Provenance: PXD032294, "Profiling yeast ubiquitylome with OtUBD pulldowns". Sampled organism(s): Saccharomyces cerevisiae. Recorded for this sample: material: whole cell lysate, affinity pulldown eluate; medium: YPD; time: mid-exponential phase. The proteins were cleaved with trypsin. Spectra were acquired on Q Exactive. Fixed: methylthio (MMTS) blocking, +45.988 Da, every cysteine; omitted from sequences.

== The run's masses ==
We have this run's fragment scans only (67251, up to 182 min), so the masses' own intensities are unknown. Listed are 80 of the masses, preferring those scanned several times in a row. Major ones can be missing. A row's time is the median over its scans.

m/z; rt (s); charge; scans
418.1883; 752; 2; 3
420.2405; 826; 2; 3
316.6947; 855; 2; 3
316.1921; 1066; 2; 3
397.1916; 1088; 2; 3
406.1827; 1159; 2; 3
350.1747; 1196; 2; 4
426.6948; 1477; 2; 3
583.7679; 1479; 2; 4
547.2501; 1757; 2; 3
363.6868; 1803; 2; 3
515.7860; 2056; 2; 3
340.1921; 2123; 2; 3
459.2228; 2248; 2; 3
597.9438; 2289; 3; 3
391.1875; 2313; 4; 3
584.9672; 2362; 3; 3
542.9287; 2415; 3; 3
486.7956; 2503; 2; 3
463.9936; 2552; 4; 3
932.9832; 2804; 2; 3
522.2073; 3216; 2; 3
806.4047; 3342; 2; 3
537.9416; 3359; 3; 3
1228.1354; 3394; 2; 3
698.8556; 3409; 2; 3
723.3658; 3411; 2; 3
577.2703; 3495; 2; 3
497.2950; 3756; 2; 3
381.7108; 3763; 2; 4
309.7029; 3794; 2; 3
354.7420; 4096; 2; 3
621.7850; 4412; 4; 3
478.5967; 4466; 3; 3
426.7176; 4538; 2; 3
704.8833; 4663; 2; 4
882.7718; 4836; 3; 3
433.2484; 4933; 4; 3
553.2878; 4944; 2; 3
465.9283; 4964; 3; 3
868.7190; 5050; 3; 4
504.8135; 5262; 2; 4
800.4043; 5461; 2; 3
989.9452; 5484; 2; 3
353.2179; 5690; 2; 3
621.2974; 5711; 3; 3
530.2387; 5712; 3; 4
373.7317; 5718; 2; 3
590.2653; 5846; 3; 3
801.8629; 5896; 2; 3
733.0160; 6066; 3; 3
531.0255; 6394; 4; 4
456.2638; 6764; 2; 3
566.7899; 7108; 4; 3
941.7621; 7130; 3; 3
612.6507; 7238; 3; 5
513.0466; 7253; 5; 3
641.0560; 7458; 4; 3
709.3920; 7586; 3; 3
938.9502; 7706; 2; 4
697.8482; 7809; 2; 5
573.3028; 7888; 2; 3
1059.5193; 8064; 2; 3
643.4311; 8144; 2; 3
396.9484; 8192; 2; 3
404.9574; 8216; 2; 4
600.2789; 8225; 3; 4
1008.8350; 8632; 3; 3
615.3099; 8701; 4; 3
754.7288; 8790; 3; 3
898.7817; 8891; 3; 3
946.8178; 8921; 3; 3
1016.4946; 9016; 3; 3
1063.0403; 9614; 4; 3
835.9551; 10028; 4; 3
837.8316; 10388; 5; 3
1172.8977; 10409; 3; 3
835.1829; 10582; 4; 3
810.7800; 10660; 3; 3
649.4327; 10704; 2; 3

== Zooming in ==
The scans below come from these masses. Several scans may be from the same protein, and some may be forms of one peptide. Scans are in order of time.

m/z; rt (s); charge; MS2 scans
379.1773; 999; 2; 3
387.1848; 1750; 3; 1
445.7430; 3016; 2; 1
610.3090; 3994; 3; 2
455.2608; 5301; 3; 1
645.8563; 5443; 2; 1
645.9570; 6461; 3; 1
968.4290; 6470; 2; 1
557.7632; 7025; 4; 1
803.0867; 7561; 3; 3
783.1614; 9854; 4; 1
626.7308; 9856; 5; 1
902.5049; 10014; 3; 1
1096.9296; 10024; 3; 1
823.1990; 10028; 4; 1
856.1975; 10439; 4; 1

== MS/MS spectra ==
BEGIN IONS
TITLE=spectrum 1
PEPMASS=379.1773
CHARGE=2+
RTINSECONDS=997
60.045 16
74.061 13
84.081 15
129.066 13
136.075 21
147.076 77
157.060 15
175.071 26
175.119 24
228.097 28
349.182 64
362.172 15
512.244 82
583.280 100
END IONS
Top hit: SSAYSSR [medium]
Annotated peaks: a1 (60.045), immonium Y (136.075), a2 (147.076), b2-H2O (157.060), b2 (175.071), y1 (175.119), b3-H2O (228.097), y3 (349.182), y4 (512.244), y5 (583.280)

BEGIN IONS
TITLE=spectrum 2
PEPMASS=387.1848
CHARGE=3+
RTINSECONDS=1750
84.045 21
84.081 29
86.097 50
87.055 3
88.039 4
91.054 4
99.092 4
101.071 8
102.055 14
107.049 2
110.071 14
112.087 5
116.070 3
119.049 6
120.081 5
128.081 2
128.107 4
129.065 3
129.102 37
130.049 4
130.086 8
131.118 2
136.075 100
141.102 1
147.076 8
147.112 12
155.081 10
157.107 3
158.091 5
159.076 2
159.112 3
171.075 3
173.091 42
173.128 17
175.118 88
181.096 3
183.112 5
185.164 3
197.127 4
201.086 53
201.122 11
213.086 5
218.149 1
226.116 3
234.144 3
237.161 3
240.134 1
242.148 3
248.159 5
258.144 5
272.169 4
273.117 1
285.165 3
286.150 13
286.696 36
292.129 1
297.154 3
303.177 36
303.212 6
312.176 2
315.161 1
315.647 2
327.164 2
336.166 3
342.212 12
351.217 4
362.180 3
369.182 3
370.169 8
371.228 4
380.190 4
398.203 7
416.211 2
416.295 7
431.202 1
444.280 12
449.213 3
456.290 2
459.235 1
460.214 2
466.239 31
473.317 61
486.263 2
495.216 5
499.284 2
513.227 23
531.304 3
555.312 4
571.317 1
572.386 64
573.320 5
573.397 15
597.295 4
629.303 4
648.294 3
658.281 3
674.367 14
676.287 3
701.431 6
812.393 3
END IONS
Top hit: EGKTDYYQR [fairly high]; alternatively EKGTDYYQR [very low]
The peaks leave doubt about the order of one residue pair.
Annotated peaks (top candidate): immonium E-H2O (84.045), immonium K-NH3 (84.081), immonium D (88.039), immonium Q (101.071), a1 (102.055), immonium R-NH3 (112.087), immonium Y (136.075), y1-H2O (157.107), y1-NH3 (158.091), a2 (159.076), y1 (175.118), y2-H2O (285.165), y2-NH3 (286.150), b3-H2O (297.154), y2 (303.177), b3 (315.161), b4-H2O (398.203), b4 (416.211), y3-NH3 (449.213), y3 (466.239), b5-H2O (513.227), y4 (629.303), b6-H2O (676.287)
Another precursor seems to contribute: AEVGLKR/2 at m/z 386.74, with b2 (201.086), y2 (303.212), y3 (416.295), y4 (473.317), y5 (572.386), y6 (701.431)

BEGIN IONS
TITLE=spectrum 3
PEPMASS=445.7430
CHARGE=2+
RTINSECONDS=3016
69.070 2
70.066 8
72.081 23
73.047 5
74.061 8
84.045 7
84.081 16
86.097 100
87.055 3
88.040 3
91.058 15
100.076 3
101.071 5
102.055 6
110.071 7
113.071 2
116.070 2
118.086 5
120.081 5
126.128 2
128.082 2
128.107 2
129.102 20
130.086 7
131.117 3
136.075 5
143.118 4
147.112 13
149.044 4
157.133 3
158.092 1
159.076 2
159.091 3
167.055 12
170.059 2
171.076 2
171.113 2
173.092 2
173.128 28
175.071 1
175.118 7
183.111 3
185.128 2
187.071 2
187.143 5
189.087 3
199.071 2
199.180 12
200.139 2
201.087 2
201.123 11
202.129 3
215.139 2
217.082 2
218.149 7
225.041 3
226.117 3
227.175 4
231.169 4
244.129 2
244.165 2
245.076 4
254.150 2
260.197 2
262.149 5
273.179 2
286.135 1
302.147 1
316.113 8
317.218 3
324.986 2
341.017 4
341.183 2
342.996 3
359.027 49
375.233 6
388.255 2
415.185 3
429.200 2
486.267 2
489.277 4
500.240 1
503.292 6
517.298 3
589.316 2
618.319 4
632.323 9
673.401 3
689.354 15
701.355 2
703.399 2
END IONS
Top hit: none found

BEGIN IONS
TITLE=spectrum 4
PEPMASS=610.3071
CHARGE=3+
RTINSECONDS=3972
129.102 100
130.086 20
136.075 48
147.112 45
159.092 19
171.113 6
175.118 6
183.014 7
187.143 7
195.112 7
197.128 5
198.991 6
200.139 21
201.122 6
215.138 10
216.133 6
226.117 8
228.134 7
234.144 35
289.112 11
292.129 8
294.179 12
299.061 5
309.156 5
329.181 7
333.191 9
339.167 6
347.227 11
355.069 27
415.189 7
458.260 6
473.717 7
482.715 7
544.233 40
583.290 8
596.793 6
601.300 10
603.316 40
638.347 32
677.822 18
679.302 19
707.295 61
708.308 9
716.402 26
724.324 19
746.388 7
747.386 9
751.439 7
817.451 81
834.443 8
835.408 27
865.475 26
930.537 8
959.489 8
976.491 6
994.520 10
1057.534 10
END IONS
Top hit: REEEYKENLYQLSK [high]
Annotated peaks: y1-H2O (129.102), y1-NH3 (130.086), immonium Y (136.075), y1 (147.112), NL-CO internal (200.139), LS internal (201.122), y2-H2O (216.133), NL internal (228.134), y2 (234.144), YQ internal (292.129), QLS internal (329.181), y3 (347.227), b3 (415.189), y4-NH3 (458.260), b7-H2O^2+ (473.717), b7^2+ (482.715), b4 (544.233), y5 (638.347), b10^2+ (677.822), a5 (679.302), b5 (707.295), y6 (751.439), y7 (865.475), y8 (994.520)

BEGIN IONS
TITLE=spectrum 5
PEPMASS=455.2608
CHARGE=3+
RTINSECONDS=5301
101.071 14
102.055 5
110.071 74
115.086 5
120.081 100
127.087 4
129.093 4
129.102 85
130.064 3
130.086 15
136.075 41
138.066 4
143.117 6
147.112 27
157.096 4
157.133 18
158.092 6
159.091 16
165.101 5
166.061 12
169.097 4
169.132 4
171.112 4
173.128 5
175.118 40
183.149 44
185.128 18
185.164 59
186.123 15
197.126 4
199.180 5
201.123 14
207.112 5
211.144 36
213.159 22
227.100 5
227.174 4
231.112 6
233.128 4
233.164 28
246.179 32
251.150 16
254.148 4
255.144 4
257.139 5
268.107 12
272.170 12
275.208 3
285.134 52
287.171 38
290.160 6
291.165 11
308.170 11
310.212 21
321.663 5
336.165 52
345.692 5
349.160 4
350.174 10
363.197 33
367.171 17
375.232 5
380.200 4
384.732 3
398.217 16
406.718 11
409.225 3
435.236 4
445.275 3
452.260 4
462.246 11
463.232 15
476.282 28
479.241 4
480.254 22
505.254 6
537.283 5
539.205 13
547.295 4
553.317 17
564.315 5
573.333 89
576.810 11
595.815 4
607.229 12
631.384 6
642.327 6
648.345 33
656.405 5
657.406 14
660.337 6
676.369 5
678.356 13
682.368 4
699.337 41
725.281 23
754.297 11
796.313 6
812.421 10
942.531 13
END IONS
Top hit: QTHIPTIPISTR [high]
Annotated peaks: a1 (101.071), immonium H (110.071), y1-NH3 (158.092), y1 (175.118), y5^2+ (287.171), b3-H2O (349.160), y3 (363.197), b3 (367.171), a4 (452.260), b4-H2O (462.246), b4-NH3 (463.232), y4 (476.282), b4 (480.254), y5 (573.333), b6 (678.356)

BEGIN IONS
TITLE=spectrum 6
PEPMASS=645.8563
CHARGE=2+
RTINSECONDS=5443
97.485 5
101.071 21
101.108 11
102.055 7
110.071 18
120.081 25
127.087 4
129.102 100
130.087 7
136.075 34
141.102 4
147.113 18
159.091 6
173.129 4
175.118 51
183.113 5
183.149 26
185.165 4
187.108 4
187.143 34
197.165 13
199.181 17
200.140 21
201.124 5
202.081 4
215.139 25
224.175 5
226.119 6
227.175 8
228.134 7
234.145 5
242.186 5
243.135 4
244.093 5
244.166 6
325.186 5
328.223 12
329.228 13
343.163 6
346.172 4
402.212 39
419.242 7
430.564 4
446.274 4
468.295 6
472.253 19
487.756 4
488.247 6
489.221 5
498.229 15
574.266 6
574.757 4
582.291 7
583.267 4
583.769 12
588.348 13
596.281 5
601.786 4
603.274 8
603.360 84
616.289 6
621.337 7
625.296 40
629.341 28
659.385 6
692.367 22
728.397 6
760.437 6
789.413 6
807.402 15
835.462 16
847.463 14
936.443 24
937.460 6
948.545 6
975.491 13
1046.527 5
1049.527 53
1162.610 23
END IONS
Top hit: KLLEDAGFIER [high]
Annotated peaks: a1 (101.108), immonium E (102.055), immonium F (120.081), y1 (175.118), b2-H2O (224.175), b2 (242.186), DAG internal (244.093), y5 (621.337), y6 (692.367), y7 (807.402), y8 (936.443), y9 (1049.527), y10 (1162.610)

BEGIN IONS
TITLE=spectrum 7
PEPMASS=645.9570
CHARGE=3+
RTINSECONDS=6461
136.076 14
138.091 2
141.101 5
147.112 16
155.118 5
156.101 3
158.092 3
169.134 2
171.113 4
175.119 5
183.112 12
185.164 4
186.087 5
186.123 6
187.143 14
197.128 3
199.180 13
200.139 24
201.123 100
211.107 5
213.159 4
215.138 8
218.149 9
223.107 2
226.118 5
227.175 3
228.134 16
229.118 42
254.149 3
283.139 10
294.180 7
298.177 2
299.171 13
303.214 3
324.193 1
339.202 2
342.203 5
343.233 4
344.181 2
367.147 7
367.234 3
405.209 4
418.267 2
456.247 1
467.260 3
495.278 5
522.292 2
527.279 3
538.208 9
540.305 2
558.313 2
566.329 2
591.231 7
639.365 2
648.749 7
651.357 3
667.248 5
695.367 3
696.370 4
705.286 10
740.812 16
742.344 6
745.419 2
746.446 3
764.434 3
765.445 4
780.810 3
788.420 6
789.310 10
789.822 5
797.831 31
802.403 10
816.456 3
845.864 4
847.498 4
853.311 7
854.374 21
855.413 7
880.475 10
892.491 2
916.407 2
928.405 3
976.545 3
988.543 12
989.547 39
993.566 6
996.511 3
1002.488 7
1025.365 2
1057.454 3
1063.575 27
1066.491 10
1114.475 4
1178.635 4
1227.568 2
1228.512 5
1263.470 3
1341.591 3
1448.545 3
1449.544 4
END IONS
Top hit: DLLNALDRGDGEEGNCAK [high]
Annotated peaks: y1 (147.112), NA-CO internal (158.092), NA internal (186.087), LL-CO internal (199.180), y2-H2O (200.139), a2 (201.123), b2-H2O (211.107), y2 (218.149), LL internal (227.175), LN internal (228.134), b2 (229.118), LNA internal (299.171), b3-H2O (324.193), b3 (342.203), y3 (367.147), b4 (456.247), b5 (527.279), y5 (538.208), y11^2+ (591.231), y12^2+ (648.749), y6 (667.248), y13^2+ (705.286), y14^2+ (740.812), y15-NH3^2+ (789.310), y15^2+ (797.831), y16-NH3^2+ (845.864), y8 (853.311), y16^2+ (854.374), y10 (1025.365)

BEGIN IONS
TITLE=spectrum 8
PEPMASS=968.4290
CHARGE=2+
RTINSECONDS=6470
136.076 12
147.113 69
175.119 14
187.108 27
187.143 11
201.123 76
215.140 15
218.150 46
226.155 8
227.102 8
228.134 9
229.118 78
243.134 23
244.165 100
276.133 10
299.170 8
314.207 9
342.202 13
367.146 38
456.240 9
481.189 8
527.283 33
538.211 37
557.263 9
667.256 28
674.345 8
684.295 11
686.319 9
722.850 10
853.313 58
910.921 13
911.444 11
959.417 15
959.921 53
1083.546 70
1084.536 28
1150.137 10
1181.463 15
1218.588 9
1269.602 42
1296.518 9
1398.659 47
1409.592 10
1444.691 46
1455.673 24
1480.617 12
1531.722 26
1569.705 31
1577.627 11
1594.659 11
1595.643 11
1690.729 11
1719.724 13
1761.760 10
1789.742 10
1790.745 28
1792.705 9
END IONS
Same neutral mass as scan 7, in a different charge state and at about the same time. Shared peaks include scan 7's b4, b5, y1, y2, y3, y5, y6 and y8.
Top hit: DLLNALDRGDGEEGNCAK [high]
Annotated peaks: y1 (147.113), a2 (201.123), y2 (218.150), LN internal (228.134), b2 (229.118), LNA internal (299.170), a3 (314.207), b3 (342.202), y3 (367.146), b4 (456.240), y4 (481.189), b5 (527.283), y5 (538.211), y6 (667.256), y8 (853.313), y17^2+ (910.921), precursor-H2O^2+ (959.417), precursor-NH3^2+ (959.921), b10 (1083.546), y11 (1181.463), b12 (1269.602), b13 (1398.659), y13 (1409.592), b14 (1455.673), y14 (1480.617), b15 (1569.705), y15-NH3 (1577.627), y15 (1594.659), y16-NH3 (1690.729), a17 (1761.760), b17 (1789.742)

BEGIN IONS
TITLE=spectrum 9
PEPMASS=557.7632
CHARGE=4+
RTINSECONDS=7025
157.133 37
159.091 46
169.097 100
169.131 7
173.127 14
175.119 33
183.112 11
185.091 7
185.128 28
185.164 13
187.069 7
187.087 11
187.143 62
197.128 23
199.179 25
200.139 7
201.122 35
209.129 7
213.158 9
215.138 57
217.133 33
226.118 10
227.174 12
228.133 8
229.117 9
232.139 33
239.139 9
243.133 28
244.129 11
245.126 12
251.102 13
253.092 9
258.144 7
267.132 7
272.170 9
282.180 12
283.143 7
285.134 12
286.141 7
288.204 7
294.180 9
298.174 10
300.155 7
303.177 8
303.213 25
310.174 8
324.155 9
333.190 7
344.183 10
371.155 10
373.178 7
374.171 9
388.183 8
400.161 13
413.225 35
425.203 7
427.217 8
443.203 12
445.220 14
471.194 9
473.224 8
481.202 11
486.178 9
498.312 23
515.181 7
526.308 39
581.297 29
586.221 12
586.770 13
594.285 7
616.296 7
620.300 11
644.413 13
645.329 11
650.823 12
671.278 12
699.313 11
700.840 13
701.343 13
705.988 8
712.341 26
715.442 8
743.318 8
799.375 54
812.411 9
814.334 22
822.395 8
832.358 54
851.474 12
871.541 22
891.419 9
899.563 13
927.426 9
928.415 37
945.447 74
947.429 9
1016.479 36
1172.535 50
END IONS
Top hit: IADFHDLDKPFESMYDRK via the M+1 peak [fairly high]
Annotated peaks: a2 (157.133), b2 (185.128), y6^3+ (267.132), b3 (300.155), y2 (303.213), PFE internal (374.171), DFH internal (400.161), ADFH internal (471.194), HDLD internal (481.202), y4 (581.297), y9^2+ (586.770), y14^3+ (594.285), y10^2+ (650.823), b6 (699.313), y5 (712.341), y6 (799.375), y13^2+ (822.395), b8 (927.426), y7 (928.415), y9 (1172.535)

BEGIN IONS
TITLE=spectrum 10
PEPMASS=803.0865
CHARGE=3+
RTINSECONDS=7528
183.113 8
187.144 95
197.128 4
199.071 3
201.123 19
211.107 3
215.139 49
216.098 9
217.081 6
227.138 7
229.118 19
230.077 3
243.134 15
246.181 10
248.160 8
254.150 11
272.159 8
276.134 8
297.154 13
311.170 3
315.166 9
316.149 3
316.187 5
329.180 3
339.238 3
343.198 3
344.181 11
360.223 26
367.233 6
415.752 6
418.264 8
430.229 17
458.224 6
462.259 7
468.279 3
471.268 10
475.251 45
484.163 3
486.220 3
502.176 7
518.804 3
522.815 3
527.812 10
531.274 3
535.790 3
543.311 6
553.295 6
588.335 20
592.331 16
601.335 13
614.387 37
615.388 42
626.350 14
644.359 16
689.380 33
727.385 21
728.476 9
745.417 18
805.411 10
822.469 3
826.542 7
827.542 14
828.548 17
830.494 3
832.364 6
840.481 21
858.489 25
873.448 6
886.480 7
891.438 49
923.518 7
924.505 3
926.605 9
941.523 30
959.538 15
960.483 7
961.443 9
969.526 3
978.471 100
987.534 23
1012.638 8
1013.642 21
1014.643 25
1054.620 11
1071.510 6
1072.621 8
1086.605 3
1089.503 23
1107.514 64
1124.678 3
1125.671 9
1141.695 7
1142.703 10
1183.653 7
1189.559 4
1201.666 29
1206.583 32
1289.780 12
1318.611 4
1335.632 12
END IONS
Top hit: unidentified

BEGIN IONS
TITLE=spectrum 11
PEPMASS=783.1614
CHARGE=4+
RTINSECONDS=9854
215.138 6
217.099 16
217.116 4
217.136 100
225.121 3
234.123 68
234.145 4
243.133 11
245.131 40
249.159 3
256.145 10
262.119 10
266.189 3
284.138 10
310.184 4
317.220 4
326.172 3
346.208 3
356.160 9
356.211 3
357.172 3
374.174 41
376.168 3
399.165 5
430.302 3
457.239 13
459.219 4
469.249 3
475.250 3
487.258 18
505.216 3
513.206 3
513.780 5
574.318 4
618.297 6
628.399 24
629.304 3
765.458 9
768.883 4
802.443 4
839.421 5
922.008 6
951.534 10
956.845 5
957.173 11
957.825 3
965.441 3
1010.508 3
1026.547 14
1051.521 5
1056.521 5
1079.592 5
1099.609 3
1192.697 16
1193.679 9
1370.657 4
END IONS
Top hit: NFPWDNTGDKLSAAIGHILQWHPTLLGK [fairly high]
Annotated peaks: a2 (234.123), b2 (262.119), y3 (317.220), PWD internal (399.165), y4 (430.302), PWDN internal (513.206), y6 (628.399), y7 (765.458), y8 (951.534), y26^3+ (956.845), y26^3+ iso1 (957.173), y9 (1079.592), y20^2+ (1099.609), y10 (1192.697)

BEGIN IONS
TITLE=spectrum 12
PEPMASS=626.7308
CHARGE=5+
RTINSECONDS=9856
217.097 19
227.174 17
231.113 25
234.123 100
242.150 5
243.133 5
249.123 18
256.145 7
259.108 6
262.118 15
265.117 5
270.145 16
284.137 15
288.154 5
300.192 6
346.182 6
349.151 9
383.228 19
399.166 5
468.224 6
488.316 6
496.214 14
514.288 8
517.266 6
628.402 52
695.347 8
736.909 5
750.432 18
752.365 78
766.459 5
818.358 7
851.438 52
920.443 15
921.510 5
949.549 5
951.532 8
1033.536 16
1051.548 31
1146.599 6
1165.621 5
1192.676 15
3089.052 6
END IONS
The same neutral mass as scan 11, at another charge and at about the same time. Recurring here: that scan's b2, y6, y8 and y10.
Top hit: NFPWDNTGDKLSAAIGHILQWHPTLLGK [fairly high]
Annotated peaks: a2 (234.123), AIG internal (242.150), b2 (262.118), y3-NH3 (300.192), y7^2+ (383.228), PWD internal (399.166), y6 (628.402), y13^2+ (750.432), y17^2+ (921.510), y8 (951.532), y10 (1192.676)

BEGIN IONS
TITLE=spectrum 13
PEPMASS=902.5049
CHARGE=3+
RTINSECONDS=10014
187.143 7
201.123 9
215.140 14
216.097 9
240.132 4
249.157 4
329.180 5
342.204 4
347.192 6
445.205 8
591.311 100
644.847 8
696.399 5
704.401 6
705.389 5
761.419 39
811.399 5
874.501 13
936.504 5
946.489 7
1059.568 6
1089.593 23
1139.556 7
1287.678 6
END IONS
Top hit: LTPLKDEIYSLIDISQLGIPFAEK via the M+2 peak [fairly high]
Annotated peaks: a2 (187.143), SL internal (201.123), b2 (215.140), SQ internal (216.097), y3-H2O (329.180), LID internal (342.204), y3 (347.192), PFAE internal (445.205), y5 (591.311), y6 (704.401), y7 (761.419), y8 (874.501), y10 (1089.593)

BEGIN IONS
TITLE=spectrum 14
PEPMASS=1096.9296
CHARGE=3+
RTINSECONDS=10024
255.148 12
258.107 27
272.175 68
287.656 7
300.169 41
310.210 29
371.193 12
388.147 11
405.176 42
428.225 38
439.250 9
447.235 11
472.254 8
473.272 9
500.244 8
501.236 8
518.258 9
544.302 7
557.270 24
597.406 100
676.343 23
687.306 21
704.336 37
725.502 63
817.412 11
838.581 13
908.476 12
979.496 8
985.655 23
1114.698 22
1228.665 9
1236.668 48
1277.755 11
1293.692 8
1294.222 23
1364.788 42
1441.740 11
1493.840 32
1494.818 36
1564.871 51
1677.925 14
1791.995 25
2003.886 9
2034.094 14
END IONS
Top hit: WIQEFLPVLENQNLAESYEFIKPLVIR [high]
Annotated peaks: QE internal (258.107), a2 (272.175), b2 (300.169), LPV internal (310.210), IQE internal (371.193), QEF internal (405.176), b3 (428.225), PVLE internal (439.250), IQEF internal (518.258), b4 (557.270), y5 (597.406), a5 (676.343), b5-NH3 (687.306), b5 (704.336), y6 (725.502), b6 (817.412), y7 (838.581), y8 (985.655), y9 (1114.698), y21^2+ (1236.668), y10 (1277.755), y11 (1364.788), y12 (1493.840), y13 (1564.871), y14 (1677.925), y15 (1791.995), y17 (2034.094)

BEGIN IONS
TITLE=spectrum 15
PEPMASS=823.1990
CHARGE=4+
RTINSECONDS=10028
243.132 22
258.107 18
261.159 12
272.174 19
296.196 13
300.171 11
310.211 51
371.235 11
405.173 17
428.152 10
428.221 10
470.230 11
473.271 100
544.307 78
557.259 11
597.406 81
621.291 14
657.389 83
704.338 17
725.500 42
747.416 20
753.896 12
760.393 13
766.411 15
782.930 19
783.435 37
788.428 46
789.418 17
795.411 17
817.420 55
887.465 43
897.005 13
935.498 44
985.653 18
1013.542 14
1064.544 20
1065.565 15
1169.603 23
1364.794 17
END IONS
Top hit: WIQEFLPVLENQNLAESYEFIKPLVIR via the M+1 peak [fairly high]
Annotated peaks: a2 (272.174), b2 (300.171), LPV internal (310.211), QEF internal (405.173), y5 (597.406), b5 (704.338), y6 (725.500), y12^2+ (747.416), y13^2+ (782.930), y13^2+ iso1 (783.435), b6 (817.420), y8 (985.653), b8 (1013.542), y11 (1364.794)

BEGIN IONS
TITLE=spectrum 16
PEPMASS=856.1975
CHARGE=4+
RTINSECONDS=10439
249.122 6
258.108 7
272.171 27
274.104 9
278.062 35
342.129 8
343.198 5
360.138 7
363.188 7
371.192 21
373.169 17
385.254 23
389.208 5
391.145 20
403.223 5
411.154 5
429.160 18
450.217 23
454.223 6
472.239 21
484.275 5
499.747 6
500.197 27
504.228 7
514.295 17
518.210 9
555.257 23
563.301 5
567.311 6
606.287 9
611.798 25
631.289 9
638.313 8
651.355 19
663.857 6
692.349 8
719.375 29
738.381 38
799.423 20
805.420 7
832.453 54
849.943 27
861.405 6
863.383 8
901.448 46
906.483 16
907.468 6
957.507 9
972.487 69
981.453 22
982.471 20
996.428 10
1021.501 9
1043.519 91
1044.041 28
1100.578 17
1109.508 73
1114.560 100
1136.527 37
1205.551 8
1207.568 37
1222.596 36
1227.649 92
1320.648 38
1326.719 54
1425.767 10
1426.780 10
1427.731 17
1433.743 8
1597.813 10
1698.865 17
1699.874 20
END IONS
Top hit: FTNKDIICQIISSTITGDVVLAAAYSHELPR [fairly high]
Annotated peaks: b2 (249.122), y2 (272.171), TGD internal (274.104), CQ internal (278.062), GDVV internal (371.192), TGDV internal (373.169), y3 (385.254), ICQ internal (391.145), IICQ internal (504.228), y4 (514.295), b9^2+ (555.257), b5 (606.287), b10^2+ (611.798), y5 (651.355), y12^2+ (663.857), b6 (719.375), y6 (738.381), y15^2+ (799.423), b7 (832.453), y16^2+ (849.943), y7 (901.448), y17^2+ (906.483), y8 (972.487), b8 (981.453), y9 (1043.519), y20^2+ (1044.041), y21^2+ (1100.578), b9 (1109.508), y10 (1114.560), b10-NH3 (1205.551), b10 (1222.596), y11 (1227.649), y12 (1326.719), y13 (1425.767), y13 iso1 (1426.780), y15 (1597.813), y16 (1698.865), y16 iso1 (1699.874)

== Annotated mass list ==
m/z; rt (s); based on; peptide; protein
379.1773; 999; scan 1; SSAYSSR (uncertain); RPL5, if the peptide is right
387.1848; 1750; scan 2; EGKTDYYQR; RPL5
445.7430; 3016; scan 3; no label; -
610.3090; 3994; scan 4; REEEYKENLYQLSK; MRT4
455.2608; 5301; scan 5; QTHIPTIPISTR; TRE2
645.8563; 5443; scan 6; KLLEDAGFIER; SEC14
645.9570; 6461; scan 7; DLLNALDRGDGEEGNCAK; ATO3
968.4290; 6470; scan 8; DLLNALDRGDGEEGNCAK; ATO3
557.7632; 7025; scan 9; IADFHDLDKPFESMYDRK via the M+1 peak; SPO14
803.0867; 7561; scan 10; no label; -
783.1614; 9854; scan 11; NFPWDNTGDKLSAAIGHILQWHPTLLGK; MNN11
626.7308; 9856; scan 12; NFPWDNTGDKLSAAIGHILQWHPTLLGK; MNN11
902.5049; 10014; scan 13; LTPLKDEIYSLIDISQLGIPFAEK via the M+2 peak; TRE2
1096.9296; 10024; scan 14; WIQEFLPVLENQNLAESYEFIKPLVIR; MNN11
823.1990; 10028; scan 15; WIQEFLPVLENQNLAESYEFIKPLVIR via the M+1 peak; MNN11
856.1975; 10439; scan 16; FTNKDIICQIISSTITGDVVLAAAYSHELPR; RPL5

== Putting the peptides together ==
- Scans 2 and 16: 2 peptides of Large ribosomal subunit protein uL18 (RPL5, P26321). These scans cover residues 25-33 and 55-85 of its 297 residues. Scan 1 may belong here too.
- Scans 5 and 13: 2 peptides of Putative zinc metalloprotease TRE2 (TRE2, Q08693). These scans cover residues 364-375 and 508-531 of its 809 residues.
- Scans 11, 12, 14 and 15: 2 peptides of Probable alpha-1,6-mannosyltransferase MNN11 (MNN11, P46985). These scans cover residues 198-224 and 328-355 of its 422 residues.